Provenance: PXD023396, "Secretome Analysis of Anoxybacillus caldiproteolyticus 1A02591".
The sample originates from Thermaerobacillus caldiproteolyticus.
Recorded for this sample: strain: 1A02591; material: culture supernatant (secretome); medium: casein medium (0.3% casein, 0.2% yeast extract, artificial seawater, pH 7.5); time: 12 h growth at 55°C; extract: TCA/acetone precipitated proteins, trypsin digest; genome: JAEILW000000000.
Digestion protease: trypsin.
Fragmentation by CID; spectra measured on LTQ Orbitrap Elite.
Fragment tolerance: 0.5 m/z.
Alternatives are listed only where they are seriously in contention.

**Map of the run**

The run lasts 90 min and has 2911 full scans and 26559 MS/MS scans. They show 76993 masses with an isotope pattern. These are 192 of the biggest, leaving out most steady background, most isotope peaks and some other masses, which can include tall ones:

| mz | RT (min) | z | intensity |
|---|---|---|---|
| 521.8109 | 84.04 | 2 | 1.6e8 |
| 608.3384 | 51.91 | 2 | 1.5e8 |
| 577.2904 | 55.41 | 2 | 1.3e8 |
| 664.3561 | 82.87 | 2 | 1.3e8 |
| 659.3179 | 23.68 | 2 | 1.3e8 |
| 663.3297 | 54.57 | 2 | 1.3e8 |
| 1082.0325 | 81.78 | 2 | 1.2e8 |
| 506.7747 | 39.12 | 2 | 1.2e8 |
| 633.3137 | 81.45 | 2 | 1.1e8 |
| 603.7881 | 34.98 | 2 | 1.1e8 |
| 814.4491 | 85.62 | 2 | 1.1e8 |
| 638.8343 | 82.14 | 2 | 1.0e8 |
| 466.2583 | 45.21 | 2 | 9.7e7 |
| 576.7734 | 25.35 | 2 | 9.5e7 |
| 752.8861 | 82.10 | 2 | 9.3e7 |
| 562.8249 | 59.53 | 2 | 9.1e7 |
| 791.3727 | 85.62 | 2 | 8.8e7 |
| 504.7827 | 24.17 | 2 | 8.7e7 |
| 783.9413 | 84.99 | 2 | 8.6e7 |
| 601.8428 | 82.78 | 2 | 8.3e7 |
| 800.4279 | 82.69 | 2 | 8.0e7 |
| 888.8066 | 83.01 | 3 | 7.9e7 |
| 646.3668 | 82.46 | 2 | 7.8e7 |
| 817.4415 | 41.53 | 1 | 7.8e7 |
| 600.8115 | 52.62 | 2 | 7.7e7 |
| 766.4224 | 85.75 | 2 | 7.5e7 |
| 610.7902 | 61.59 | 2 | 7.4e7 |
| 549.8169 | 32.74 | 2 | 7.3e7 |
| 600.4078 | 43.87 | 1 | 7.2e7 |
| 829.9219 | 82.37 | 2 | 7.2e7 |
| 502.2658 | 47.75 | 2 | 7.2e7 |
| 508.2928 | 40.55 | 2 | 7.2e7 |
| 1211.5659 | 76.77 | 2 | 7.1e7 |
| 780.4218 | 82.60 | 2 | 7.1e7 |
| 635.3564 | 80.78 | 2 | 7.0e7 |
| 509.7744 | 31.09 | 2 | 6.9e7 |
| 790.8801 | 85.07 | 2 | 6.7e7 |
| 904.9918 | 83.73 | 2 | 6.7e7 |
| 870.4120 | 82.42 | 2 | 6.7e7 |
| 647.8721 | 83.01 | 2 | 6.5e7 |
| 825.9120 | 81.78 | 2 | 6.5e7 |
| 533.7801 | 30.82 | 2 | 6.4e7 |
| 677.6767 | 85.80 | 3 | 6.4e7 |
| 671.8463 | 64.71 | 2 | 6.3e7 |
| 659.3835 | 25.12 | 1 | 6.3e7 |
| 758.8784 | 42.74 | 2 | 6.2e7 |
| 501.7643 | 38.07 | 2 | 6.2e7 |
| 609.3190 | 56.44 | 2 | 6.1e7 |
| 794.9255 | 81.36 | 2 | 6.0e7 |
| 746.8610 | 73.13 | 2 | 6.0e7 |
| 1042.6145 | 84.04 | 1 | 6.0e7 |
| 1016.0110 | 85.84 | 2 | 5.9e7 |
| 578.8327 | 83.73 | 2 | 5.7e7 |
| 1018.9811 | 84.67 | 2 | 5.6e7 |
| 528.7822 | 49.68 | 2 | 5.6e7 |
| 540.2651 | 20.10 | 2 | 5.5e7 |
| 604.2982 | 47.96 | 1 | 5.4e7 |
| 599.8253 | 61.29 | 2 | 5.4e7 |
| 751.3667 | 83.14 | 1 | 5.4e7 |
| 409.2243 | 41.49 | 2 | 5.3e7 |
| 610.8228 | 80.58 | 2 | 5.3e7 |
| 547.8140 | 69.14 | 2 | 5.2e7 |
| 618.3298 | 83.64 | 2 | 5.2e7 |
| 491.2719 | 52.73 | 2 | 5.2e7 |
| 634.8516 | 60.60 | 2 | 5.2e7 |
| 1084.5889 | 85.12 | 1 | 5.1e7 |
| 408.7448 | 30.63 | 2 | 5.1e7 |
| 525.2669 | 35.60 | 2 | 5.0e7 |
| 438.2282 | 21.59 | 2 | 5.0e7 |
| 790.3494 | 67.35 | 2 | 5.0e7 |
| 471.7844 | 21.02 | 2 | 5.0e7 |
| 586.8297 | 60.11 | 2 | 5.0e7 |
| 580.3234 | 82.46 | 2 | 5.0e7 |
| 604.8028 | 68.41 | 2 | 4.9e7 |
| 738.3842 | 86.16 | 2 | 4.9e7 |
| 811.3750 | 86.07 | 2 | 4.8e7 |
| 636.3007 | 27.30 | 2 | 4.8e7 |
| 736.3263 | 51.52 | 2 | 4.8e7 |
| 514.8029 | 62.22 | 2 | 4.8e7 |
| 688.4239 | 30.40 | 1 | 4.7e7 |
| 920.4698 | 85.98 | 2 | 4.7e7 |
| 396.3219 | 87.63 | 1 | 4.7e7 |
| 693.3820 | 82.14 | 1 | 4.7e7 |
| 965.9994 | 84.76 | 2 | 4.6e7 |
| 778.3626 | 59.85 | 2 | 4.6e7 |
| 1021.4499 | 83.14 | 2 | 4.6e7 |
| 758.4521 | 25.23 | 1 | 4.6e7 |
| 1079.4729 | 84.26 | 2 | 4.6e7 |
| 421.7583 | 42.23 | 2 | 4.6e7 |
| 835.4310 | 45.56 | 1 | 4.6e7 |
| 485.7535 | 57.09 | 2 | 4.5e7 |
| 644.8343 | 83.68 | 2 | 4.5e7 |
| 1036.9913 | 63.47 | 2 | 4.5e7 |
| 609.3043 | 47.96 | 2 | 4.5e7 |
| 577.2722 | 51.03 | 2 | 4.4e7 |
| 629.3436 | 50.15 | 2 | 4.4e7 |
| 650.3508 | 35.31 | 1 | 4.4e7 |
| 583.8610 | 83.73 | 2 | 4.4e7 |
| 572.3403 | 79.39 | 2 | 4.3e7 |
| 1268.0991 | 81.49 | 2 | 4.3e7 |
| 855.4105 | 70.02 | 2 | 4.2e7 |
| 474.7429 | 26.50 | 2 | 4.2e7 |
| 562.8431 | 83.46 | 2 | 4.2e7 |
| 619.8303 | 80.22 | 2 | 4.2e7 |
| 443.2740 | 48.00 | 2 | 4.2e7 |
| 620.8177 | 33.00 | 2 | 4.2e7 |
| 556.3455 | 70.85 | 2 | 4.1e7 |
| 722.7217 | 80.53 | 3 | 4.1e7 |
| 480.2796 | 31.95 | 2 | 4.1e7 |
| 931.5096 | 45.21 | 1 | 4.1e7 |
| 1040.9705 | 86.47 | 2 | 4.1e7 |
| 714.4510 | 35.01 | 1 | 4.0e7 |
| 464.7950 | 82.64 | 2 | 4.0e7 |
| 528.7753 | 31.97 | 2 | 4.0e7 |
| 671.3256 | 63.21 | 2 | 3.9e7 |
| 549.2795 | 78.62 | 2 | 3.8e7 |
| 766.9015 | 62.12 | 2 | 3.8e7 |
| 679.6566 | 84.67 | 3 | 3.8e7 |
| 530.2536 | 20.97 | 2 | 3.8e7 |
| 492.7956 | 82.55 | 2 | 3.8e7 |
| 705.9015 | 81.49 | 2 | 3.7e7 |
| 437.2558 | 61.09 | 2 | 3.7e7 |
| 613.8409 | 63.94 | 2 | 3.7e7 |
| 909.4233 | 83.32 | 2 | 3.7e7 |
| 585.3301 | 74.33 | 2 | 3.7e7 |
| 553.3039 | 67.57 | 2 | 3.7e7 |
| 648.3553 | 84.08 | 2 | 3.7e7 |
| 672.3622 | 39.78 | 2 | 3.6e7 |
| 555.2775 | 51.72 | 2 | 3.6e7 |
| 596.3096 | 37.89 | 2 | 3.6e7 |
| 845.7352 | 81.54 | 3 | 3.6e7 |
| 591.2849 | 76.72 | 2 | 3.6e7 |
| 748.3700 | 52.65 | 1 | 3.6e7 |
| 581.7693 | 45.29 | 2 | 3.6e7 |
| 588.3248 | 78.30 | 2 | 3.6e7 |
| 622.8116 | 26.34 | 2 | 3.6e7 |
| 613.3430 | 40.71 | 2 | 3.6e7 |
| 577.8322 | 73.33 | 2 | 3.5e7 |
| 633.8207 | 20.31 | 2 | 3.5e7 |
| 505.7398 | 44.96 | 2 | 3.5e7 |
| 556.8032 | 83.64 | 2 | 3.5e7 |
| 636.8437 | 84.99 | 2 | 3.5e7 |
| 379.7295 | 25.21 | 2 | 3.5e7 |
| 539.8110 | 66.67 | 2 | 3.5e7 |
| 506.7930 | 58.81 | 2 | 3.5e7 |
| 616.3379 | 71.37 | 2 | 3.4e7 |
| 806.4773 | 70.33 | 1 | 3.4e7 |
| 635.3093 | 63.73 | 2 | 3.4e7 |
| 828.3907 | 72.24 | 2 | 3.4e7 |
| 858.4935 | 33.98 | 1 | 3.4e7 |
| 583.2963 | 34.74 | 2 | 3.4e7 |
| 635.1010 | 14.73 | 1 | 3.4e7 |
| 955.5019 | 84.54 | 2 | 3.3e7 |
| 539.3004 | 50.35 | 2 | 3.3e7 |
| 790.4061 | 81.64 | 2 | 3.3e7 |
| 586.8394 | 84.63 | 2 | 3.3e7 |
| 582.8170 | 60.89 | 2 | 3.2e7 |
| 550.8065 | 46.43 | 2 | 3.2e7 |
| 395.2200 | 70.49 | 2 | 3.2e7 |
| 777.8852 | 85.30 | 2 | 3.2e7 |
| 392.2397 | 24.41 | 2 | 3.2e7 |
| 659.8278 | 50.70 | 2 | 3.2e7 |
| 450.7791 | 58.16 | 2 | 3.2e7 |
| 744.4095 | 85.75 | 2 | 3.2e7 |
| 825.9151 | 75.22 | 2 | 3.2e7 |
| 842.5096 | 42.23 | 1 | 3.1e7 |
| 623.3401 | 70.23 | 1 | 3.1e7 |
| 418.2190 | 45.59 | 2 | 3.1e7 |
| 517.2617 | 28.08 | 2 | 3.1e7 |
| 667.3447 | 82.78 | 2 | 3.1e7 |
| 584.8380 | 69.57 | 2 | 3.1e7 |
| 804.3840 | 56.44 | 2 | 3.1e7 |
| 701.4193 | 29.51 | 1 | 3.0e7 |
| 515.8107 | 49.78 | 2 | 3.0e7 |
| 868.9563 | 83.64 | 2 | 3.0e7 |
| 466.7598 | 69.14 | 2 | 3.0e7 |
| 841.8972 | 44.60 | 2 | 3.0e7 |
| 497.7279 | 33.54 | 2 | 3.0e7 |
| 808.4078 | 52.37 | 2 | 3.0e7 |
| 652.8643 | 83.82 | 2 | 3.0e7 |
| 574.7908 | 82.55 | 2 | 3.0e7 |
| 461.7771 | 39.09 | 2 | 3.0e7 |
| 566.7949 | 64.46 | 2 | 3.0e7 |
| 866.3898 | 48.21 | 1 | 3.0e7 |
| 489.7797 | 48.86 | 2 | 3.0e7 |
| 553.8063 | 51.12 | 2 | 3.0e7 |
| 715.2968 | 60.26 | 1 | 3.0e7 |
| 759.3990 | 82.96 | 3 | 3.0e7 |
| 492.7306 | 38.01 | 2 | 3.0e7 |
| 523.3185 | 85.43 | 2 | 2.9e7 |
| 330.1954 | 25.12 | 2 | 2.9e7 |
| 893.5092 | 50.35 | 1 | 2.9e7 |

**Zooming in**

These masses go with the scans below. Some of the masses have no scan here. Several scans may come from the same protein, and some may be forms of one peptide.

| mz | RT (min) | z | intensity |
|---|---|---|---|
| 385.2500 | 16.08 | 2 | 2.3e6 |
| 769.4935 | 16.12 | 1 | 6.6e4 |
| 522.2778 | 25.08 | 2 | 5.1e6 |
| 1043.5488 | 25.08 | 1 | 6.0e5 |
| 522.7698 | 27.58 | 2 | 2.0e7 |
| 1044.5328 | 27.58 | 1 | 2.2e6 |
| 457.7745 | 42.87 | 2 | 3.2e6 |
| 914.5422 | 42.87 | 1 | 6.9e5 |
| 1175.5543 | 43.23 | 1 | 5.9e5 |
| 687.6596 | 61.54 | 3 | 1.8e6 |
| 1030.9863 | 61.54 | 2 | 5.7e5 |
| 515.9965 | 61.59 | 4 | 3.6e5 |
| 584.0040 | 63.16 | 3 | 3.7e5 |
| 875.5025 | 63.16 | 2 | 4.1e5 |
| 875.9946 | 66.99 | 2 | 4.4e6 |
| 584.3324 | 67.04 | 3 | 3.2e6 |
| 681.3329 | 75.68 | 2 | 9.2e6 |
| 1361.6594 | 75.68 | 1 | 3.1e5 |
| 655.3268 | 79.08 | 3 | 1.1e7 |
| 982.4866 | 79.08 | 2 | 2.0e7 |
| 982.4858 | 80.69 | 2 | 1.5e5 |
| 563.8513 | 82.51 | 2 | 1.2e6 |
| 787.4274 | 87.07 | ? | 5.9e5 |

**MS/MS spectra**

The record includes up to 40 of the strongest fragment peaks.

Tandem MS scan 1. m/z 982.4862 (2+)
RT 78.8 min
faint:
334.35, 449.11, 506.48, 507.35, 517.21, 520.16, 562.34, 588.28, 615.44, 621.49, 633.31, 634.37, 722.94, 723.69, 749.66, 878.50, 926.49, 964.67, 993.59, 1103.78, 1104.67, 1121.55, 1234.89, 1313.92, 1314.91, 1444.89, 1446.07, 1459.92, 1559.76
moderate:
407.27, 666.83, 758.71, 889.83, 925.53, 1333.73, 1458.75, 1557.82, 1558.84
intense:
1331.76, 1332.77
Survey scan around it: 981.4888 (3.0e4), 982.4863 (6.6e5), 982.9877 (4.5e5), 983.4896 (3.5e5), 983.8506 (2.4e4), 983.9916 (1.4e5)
Peptide call: ADFDALPIQDEKDVPYK
Estimated confidence: 99%
Source protein: Amidohydrolase (HNR31_001580, A0A7W0C050, Thermaerobacillus caldiproteolyticus)
Fragment assignments:
- b3, 334.35
- y3, 407.27
- b4, 449.11
- y4, 506.48
- y4+i, 507.35
- b5, 520.16
- b6-H2O, 615.44
- y5, 621.49
- b6, 633.31
- b6+i, 634.37
- y11^2, 666.83
- y12^2, 722.94
- y13^2, 758.71
- y7, 878.50
- y15^2, 889.83
- y8, 993.59
- y9-NH3, 1104.67
- y9, 1121.55
- y11, 1331.76
- y11+i, 1332.77
- y12, 1444.89
- y12+i, 1446.07
- b13, 1458.75
- b13+i, 1459.92
- b14, 1557.82
- b14+i, 1558.84

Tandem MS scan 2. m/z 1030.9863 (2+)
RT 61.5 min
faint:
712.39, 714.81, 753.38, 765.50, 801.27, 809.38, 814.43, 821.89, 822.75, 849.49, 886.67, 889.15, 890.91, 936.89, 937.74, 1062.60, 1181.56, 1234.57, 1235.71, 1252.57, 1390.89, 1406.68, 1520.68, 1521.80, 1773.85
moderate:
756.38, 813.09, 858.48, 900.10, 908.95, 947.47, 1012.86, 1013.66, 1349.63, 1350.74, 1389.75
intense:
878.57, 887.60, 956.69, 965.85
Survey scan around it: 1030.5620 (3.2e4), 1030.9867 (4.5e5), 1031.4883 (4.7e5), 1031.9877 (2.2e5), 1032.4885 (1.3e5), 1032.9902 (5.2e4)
Peptide call: STVPGVMHAC[+57.0215]GHDGHTATLL
Estimated confidence: 99%
Source protein: Amidohydrolase (HNR31_001580, A0A7W0C050, Thermaerobacillus caldiproteolyticus)
Fragment assignments:
- y7, 712.39
- b8, 809.38
- b17-H2O^2, 849.49
- b17^2, 858.48
- y17-H2O^2, 878.57
- y17^2, 887.60
- b18-H2O^2, 900.10
- b18^2, 908.95
- y18^2, 936.89
- y9-NH3, 947.47
- b19-H2O^2, 956.69
- b19^2, 965.85
- y11, 1181.56
- b12, 1234.57
- b12+i, 1235.71
- y12, 1252.57
- b13, 1349.63
- b13+i, 1350.74
- y13, 1389.75
- y13+i, 1390.89
- b14, 1406.68
- y14, 1520.68
- y14+i, 1521.80
- y17, 1773.85

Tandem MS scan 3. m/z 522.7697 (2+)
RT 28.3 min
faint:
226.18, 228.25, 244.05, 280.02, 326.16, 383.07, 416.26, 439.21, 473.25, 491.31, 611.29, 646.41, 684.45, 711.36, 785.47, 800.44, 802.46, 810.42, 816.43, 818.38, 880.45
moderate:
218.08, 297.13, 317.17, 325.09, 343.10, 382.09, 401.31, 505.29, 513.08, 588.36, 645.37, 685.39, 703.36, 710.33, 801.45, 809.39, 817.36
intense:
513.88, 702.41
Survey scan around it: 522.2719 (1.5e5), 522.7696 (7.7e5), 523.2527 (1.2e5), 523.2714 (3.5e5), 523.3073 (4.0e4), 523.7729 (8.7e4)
Peptide call: ENVGGN[+0.9840]GVVAK
Estimated confidence: 99%
Source protein: Amidohydrolase (HNR31_001580, A0A7W0C050, Thermaerobacillus caldiproteolyticus)
Fragment assignments:
- y2, 218.08
- b2-H2O, 226.18
- b2, 244.05
- y3, 317.17
- b3-H2O, 325.09
- b3, 343.10
- b4-H2O, 382.09
- y9^2, 401.31
- y4, 416.26
- b5-H2O, 439.21
- y5, 473.25
- p-H2O^2, 513.88
- y6, 588.36
- b7-H2O, 611.29
- y7, 645.37
- y7+i, 646.41
- y8-NH3, 685.39
- y8, 702.41
- y8+i, 703.36
- b8-H2O, 710.33
- y9, 801.45
- y9+i, 802.46
- b9-H2O, 809.39
- b10-H2O, 880.45

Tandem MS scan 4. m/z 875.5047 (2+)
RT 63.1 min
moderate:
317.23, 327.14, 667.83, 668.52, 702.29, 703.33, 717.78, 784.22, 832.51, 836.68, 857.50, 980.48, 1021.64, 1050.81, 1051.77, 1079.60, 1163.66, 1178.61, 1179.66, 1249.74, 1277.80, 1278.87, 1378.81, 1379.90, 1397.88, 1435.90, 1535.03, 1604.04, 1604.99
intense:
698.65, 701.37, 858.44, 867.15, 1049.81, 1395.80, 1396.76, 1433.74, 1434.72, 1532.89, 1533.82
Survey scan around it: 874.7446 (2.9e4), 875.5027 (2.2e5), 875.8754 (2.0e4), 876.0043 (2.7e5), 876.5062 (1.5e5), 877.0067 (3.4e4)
Peptide call: ALGIPVRENVGGNGVVAK
Estimated confidence: 99%
Source protein: Amidohydrolase (HNR31_001580, A0A7W0C050, Thermaerobacillus caldiproteolyticus)
Fragment assignments:
- y3, 317.23
- b14^2, 667.83
- y14^2, 698.65
- y8, 701.37
- y8+i, 702.29
- b8, 836.68
- a10, 1021.64
- b10, 1049.81
- b10+i, 1050.81
- b12, 1163.66
- a13, 1249.74
- b13, 1277.80
- b13+i, 1278.87
- y14-NH3, 1378.81
- y14-NH3+i, 1379.90
- y14, 1395.80
- y14+i, 1396.76
- b15, 1433.74
- b15+i, 1434.72
- b16, 1532.89
- b16+i, 1533.82
- b17, 1604.04
- b17+i, 1604.99

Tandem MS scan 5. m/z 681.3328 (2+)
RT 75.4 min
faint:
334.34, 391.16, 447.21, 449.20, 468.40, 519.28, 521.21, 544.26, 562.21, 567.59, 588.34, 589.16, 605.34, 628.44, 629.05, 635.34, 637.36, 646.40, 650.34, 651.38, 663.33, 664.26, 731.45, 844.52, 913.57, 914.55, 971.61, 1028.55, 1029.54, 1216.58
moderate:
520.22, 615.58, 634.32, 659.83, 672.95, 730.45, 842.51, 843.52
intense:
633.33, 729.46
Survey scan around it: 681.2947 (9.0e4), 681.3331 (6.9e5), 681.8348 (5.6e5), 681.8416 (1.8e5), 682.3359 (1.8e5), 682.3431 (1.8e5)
Compared with scan 1, this peptide measures about 602.31 Da lighter. The peaks in common include that scan's b4, b5 and b6. Shifted by that mass, divided by the ion's charge: that scan's y8 to 391.16 (y3 here), y9 to 519.28 (y4 here), y11 to 729.46 (y6 here), y12 to 842.51 (y7 here), y15^2 to 588.34 (y10^2 here).
Peptide call: ADFDALPIQDEK
Estimated confidence: 99%
Source protein: Amidohydrolase (HNR31_001580, A0A7W0C050, Thermaerobacillus caldiproteolyticus)
Fragment assignments:
- y3, 391.16
- b4, 449.20
- y4, 519.28
- b5, 520.22
- b5+i, 521.21
- y10^2, 588.34
- a6, 605.34
- b6, 633.33
- b6+i, 634.32
- y6, 729.46
- y7, 842.51
- b8, 843.52
- b8+i, 844.52
- y8, 913.57
- y8+i, 914.55
- b9, 971.61
- y9, 1028.55
- y9+i, 1029.54

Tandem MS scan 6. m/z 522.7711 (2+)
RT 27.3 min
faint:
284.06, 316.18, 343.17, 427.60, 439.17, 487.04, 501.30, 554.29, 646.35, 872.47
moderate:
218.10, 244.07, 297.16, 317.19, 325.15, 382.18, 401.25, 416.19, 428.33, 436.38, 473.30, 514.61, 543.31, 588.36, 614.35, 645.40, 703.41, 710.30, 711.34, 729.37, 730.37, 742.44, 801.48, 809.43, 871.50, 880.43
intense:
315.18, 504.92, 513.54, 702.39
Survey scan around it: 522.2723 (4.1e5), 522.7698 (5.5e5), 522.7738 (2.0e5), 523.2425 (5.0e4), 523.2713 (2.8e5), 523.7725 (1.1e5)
Same precursor as scan 3. Shared peaks include that scan's y3, y4, y5, y6, y7, y8, y9 and y9^2.
Peptide call: ENVGGN[+0.9840]GVVAK
Estimated confidence: 99%
Source protein: Amidohydrolase (HNR31_001580, A0A7W0C050, Thermaerobacillus caldiproteolyticus)
Fragment assignments:
- y2, 218.10
- b2, 244.07
- a3, 315.18
- y3, 317.19
- b3-H2O, 325.15
- b3, 343.17
- b4-H2O, 382.18
- y9^2, 401.25
- y4, 416.19
- b5-H2O, 439.17
- y5, 473.30
- p-H2O^2, 513.54
- b6-H2O, 554.29
- y6, 588.36
- y7, 645.40
- y7+i, 646.35
- y8, 702.39
- y8+i, 703.41
- b8-H2O, 710.30
- y9, 801.48
- b9-H2O, 809.43
- b10-H2O, 880.43

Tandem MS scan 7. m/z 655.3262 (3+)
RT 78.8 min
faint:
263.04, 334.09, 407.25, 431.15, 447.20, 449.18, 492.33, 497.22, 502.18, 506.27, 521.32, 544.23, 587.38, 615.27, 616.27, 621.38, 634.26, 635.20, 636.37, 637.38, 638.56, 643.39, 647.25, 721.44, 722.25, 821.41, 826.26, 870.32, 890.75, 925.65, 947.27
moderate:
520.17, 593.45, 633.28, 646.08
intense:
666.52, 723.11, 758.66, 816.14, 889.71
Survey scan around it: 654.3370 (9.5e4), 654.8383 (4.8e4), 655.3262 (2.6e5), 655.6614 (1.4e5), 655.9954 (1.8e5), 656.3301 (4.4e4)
Same neutral mass as scan 1, at another charge and at about the same time. The peaks in common include that scan's b6, y3, y4, y5, y11^2, y12^2, y13^2 and y15^2.
Peptide call: ADFDALPIQDEKDVPYK
Estimated confidence: 99%
Source protein: Amidohydrolase (HNR31_001580, A0A7W0C050, Thermaerobacillus caldiproteolyticus)
Fragment assignments:
- b3, 334.09
- y3, 407.25
- b4-H2O, 431.15
- b4, 449.18
- y8^2, 497.22
- b5-H2O, 502.18
- y4, 506.27
- b5, 520.17
- b5+i, 521.32
- y15^3, 593.45
- b6-H2O, 615.27
- b6-H2O+i, 616.27
- y5, 621.38
- b6, 633.28
- b6+i, 634.26
- y11^2, 666.52
- y12^2, 723.11
- y13^2, 758.66
- y14^2, 816.14
- y15^2, 889.71

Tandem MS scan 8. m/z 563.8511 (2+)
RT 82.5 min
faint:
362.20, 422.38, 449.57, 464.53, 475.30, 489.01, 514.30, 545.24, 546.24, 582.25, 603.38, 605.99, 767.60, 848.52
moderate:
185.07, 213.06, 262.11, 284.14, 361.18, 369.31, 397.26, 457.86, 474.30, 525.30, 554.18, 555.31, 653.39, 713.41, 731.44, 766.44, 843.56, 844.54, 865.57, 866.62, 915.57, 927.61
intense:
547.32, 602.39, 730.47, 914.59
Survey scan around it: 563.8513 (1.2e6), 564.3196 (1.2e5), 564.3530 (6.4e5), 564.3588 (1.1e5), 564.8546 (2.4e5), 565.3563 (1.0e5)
Peptide call: VLALQQIVSR
Estimated confidence: 99%
Source protein: Amidohydrolase (HNR31_001580, A0A7W0C050, Thermaerobacillus caldiproteolyticus)
Fragment assignments:
- a2, 185.07
- b2, 213.06
- y2, 262.11
- b3, 284.14
- y3, 361.18
- y3+i, 362.20
- a4, 369.31
- b4, 397.26
- y7^2, 422.38
- y8^2, 457.86
- y4, 474.30
- y4+i, 475.30
- y9^2, 514.30
- b5, 525.30
- y5, 602.39
- y5+i, 603.38
- b6, 653.39
- y6-NH3, 713.41
- y6, 730.47
- y6+i, 731.44
- b7, 766.44
- b7+i, 767.60
- y7, 843.56
- y7+i, 844.54
- b8-NH3, 848.52
- b8, 865.57
- b8+i, 866.62
- y8, 914.59
- y8+i, 915.57

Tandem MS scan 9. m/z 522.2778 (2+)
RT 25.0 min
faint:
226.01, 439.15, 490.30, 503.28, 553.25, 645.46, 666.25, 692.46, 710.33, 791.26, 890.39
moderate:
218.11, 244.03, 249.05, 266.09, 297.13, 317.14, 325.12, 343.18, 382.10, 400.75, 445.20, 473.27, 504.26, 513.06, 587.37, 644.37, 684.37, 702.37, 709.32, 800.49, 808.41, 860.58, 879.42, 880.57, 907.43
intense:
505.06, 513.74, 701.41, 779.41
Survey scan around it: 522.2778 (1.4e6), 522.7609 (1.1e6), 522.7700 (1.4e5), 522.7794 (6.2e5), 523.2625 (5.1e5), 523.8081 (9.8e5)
Against scan 3, this peptide measures about 0.98 Da lighter. The peaks in common include scan 3's b2, b3, y2, y3 and y5.
Peptide call: ENVGGNGVVAK
Estimated confidence: 99%
Source protein: Amidohydrolase (HNR31_001580, A0A7W0C050, Thermaerobacillus caldiproteolyticus)
Fragment assignments:
- y2, 218.11
- b2-H2O, 226.01
- b2, 244.03
- y3, 317.14
- b3-H2O, 325.12
- b3, 343.18
- b4-H2O, 382.10
- y9^2, 400.75
- b5-H2O, 439.15
- y5, 473.27
- b6-H2O, 553.25
- y6, 587.37
- y7, 644.37
- y7+i, 645.46
- y8-NH3, 684.37
- y8, 701.41
- y8+i, 702.37
- b8-H2O, 709.32
- y9, 800.49
- b9-H2O, 808.41
- b10-H2O, 879.42

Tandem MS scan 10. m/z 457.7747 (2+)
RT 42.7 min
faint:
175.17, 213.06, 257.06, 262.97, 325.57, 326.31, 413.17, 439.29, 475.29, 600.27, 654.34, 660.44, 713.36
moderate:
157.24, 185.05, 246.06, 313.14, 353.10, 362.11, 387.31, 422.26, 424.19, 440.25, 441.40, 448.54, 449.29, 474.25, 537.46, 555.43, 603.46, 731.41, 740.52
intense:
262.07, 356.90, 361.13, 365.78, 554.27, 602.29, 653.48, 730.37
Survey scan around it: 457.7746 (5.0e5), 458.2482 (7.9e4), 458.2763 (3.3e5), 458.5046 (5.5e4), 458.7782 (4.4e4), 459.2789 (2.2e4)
Against scan 8, this peptide measures about 212.15 Da lighter. Recurring here: that scan's y2, y3, y4, y5, y6 and y7^2. Moved by the same mass: that scan's b4 to 185.05 (b2 here), b5 to 313.14 (b3 here), b7 to 554.27 (b5 here), b8 to 653.48 (b6 here).
Peptide call: ALQQIVSR
Estimated confidence: 99%
Source protein: Amidohydrolase (HNR31_001580, A0A7W0C050, Thermaerobacillus caldiproteolyticus)
Fragment assignments:
- y1, 175.17
- b2, 185.05
- y2, 262.07
- b3, 313.14
- y3, 361.13
- y3+i, 362.11
- y6^2, 365.78
- y7^2, 422.26
- b4-NH3, 424.19
- p-H2O^2, 448.54
- y4, 474.25
- y4+i, 475.29
- b5, 554.27
- b5+i, 555.43
- y5, 602.29
- y5+i, 603.46
- b6, 653.48
- b6+i, 654.34
- y6-NH3, 713.36
- y6, 730.37
- y6+i, 731.41
- b7, 740.52

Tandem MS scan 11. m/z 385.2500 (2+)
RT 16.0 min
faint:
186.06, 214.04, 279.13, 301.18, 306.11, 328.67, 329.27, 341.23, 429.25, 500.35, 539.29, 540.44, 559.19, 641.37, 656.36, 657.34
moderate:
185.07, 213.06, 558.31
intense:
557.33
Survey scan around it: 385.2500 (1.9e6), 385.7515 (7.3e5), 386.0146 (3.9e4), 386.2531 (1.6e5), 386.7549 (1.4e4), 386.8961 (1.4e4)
Peptide call: IVGAKPGK
Estimated confidence: 99%
Source protein: Amidohydrolase (HNR31_001580, A0A7W0C050, Thermaerobacillus caldiproteolyticus)
Fragment assignments:
- a2, 185.07
- b2, 213.06
- y6^2, 279.13
- y3, 301.18
- y7^2, 328.67
- b4, 341.23
- y4, 429.25
- y6-H2O, 539.29
- y6-H2O+i, 540.44
- y6, 557.33
- y6+i, 558.31
- y7, 656.36
- y7+i, 657.34

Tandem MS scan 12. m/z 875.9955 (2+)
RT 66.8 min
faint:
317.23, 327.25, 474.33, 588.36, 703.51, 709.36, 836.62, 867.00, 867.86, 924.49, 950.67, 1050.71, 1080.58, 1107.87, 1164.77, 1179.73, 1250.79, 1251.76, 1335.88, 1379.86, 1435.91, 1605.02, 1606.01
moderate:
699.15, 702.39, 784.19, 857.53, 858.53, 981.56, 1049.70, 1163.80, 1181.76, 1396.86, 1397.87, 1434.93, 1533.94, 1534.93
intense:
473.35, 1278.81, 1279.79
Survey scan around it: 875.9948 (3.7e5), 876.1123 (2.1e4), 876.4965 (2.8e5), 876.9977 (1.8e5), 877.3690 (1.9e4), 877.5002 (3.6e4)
Against scan 4, this peptide measures about 0.98 Da heavier. Recurring here: scan 4's b8, b10, b12, y3 and y14^2.
Peptide call: ALGIPVRENVGGN[+0.9840]GVVAK
Estimated confidence: 98%
Source protein: Amidohydrolase (HNR31_001580, A0A7W0C050, Thermaerobacillus caldiproteolyticus)
Fragment assignments:
- y3, 317.23
- a4, 327.25
- y5, 473.35
- y5+i, 474.33
- y6, 588.36
- y14^2, 699.15
- y8, 702.39
- y8+i, 703.51
- y16^2, 784.19
- b8, 836.62
- p-H2O^2, 867.00
- b9, 950.67
- b10, 1049.70
- b10+i, 1050.71
- b12, 1163.80
- b12+i, 1164.77
- a13, 1250.79
- b13, 1278.81
- b13+i, 1279.79
- b14, 1335.88
- y14-NH3, 1379.86
- y14, 1396.86
- y14+i, 1397.87
- b15, 1434.93
- b15+i, 1435.91
- b16, 1533.94
- b16+i, 1534.93
- b17, 1605.02
- b17+i, 1606.01

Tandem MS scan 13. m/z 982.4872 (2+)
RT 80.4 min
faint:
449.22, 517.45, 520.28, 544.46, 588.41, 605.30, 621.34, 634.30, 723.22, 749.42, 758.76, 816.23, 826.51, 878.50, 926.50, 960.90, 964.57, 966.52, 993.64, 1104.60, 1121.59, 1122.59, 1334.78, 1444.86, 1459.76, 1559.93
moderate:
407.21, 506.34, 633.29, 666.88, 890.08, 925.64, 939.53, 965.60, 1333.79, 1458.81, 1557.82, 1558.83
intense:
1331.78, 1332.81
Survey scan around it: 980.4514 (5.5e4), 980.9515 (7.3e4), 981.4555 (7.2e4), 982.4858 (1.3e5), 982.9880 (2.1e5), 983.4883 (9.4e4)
Same precursor as scan 1, but 2 min later. The peaks in common include that scan's y5, y7, y8, y9, y11, y12, y12^2 and y13^2.
Peptide call: ADFDALPIQDEKDVPYK
Estimated confidence: 99%
Source protein: Amidohydrolase (HNR31_001580, A0A7W0C050, Thermaerobacillus caldiproteolyticus)
Fragment assignments:
- y3, 407.21
- b4, 449.22
- y4, 506.34
- b5, 520.28
- a6, 605.30
- y5, 621.34
- b6, 633.29
- b6+i, 634.30
- y12^2, 723.22
- y6, 749.42
- y13^2, 758.76
- y14^2, 816.23
- y7, 878.50
- y8, 993.64
- y9-NH3, 1104.60
- y9, 1121.59
- y11, 1331.78
- y11+i, 1332.81
- y12, 1444.86
- b13, 1458.81
- b13+i, 1459.76
- b14, 1557.82
- b14+i, 1558.83

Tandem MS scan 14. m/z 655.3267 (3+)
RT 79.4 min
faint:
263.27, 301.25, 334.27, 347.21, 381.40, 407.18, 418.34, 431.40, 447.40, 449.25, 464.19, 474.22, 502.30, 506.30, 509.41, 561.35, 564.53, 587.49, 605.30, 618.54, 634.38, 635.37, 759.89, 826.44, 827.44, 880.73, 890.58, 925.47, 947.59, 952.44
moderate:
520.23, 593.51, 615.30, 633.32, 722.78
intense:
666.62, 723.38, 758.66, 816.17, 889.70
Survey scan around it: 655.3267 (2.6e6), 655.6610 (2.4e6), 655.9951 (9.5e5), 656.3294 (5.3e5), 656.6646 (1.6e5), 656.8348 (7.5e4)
The same neutral mass as scan 1, at another charge. The peaks in common include that scan's b5, b6, y3, y4, y11^2, y12^2, y13^2 and y15^2.
Peptide call: ADFDALPIQDEKDVPYK
Estimated confidence: 99%
Source protein: Amidohydrolase (HNR31_001580, A0A7W0C050, Thermaerobacillus caldiproteolyticus)
Fragment assignments:
- b3, 334.27
- y3, 407.18
- b4, 449.25
- b5-H2O, 502.30
- y4, 506.30
- b5, 520.23
- y9^2, 561.35
- y15^3, 593.51
- a6, 605.30
- b6-H2O, 615.30
- b6, 633.32
- b6+i, 634.38
- y11^2, 666.62
- y12^2, 723.38
- y13^2, 758.66
- y14^2, 816.17
- y15^2, 889.70

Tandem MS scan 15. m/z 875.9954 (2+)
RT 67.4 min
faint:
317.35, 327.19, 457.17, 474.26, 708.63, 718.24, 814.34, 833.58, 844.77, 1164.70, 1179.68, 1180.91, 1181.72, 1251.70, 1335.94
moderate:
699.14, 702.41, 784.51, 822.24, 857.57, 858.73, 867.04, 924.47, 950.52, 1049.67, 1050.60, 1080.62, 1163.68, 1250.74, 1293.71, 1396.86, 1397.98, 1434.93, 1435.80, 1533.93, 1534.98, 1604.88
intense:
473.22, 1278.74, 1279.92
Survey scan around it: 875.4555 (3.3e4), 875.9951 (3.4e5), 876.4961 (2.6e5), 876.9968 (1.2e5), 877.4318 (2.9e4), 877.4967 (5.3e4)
Same precursor as scan 12. The peaks in common include that scan's b15, b16, b17, y3, y5, y8, y14 and y14^2.
Peptide call: ALGIPVRENVGGN[+0.9840]GVVAK
Estimated confidence: 98%
Source protein: Amidohydrolase (HNR31_001580, A0A7W0C050, Thermaerobacillus caldiproteolyticus)
Fragment assignments:
- y3, 317.35
- a4, 327.19
- y5, 473.22
- y5+i, 474.26
- y14^2, 699.14
- y8, 702.41
- p-H2O^2, 867.04
- b9, 950.52
- b10, 1049.67
- b10+i, 1050.60
- b12, 1163.68
- b12+i, 1164.70
- a13, 1250.74
- b13, 1278.74
- b13+i, 1279.92
- b14, 1335.94
- y14, 1396.86
- y14+i, 1397.98
- b15, 1434.93
- b15+i, 1435.80
- b16, 1533.93
- b16+i, 1534.98
- b17, 1604.88

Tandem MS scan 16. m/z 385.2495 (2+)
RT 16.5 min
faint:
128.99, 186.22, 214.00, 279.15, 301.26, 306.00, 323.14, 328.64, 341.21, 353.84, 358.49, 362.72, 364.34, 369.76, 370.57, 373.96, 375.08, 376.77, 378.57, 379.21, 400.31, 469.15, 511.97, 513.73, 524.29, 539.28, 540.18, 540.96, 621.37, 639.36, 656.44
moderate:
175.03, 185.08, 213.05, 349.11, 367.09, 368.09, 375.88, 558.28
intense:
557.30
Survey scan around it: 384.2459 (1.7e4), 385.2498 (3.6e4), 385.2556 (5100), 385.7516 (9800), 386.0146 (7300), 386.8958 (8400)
The same precursor as scan 11. The peaks in common include that scan's b2, b4, y3, y6 and y7.
Peptide call: IVGAKPGK
Estimated confidence: 95%
Source protein: Amidohydrolase (HNR31_001580, A0A7W0C050, Thermaerobacillus caldiproteolyticus)
Fragment assignments:
- y1-H2O, 128.99
- a2, 185.08
- b2, 213.05
- y3, 301.26
- b4-H2O, 323.14
- b4, 341.21
- p-H2O^2, 375.88
- b5, 469.15
- y6, 557.30
- y6+i, 558.28
- y7-NH3, 639.36
- y7, 656.44

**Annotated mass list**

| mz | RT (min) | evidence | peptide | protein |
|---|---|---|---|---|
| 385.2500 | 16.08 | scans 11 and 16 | IVGAKPGK | Amidohydrolase (A0A7W0C050) |
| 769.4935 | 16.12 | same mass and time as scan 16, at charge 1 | IVGAKPGK | Amidohydrolase (A0A7W0C050) |
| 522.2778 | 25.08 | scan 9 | ENVGGNGVVAK | Amidohydrolase (A0A7W0C050) |
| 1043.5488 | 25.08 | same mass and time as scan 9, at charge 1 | ENVGGNGVVAK | Amidohydrolase (A0A7W0C050) |
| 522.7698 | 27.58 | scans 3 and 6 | ENVGGN[+0.9840]GVVAK | Amidohydrolase (A0A7W0C050) |
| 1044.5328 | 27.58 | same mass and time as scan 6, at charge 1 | ENVGGN[+0.9840]GVVAK | Amidohydrolase (A0A7W0C050) |
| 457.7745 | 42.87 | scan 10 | ALQQIVSR | Amidohydrolase (A0A7W0C050) |
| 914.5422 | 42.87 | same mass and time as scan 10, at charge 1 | ALQQIVSR | Amidohydrolase (A0A7W0C050) |
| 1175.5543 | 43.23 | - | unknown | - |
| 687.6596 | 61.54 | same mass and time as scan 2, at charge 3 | STVPGVMHAC[+57.0215]GHDGHTATLL | Amidohydrolase (A0A7W0C050) |
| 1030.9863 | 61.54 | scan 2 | STVPGVMHAC[+57.0215]GHDGHTATLL | Amidohydrolase (A0A7W0C050) |
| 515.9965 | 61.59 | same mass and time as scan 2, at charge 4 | STVPGVMHAC[+57.0215]GHDGHTATLL | Amidohydrolase (A0A7W0C050) |
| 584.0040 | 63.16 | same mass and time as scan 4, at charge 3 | ALGIPVRENVGGNGVVAK | Amidohydrolase (A0A7W0C050) |
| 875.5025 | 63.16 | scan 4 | ALGIPVRENVGGNGVVAK | Amidohydrolase (A0A7W0C050) |
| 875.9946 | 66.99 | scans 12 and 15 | ALGIPVRENVGGN[+0.9840]GVVAK | Amidohydrolase (A0A7W0C050) |
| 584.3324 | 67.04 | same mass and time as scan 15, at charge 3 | ALGIPVRENVGGN[+0.9840]GVVAK | Amidohydrolase (A0A7W0C050) |
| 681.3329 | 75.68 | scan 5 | ADFDALPIQDEK | Amidohydrolase (A0A7W0C050) |
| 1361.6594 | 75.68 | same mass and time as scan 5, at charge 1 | ADFDALPIQDEK | Amidohydrolase (A0A7W0C050) |
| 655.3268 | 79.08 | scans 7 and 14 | ADFDALPIQDEKDVPYK | Amidohydrolase (A0A7W0C050) |
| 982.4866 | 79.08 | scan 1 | ADFDALPIQDEKDVPYK | Amidohydrolase (A0A7W0C050) |
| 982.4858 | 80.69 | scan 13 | ADFDALPIQDEKDVPYK | Amidohydrolase (A0A7W0C050) |
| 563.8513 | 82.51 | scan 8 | VLALQQIVSR | Amidohydrolase (A0A7W0C050) |
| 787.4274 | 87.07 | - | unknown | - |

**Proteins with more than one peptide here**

- Scans 1, 2, 3, 4, 5, 6, 7, 8, 9, 10, 11, 12, 13, 14, 15 and 16: 8 peptides of Amidohydrolase (HNR31_001580, A0A7W0C050, Thermaerobacillus caldiproteolyticus). These scans cover residues 46-71, 77-113 and 216-225 of its 391 residues.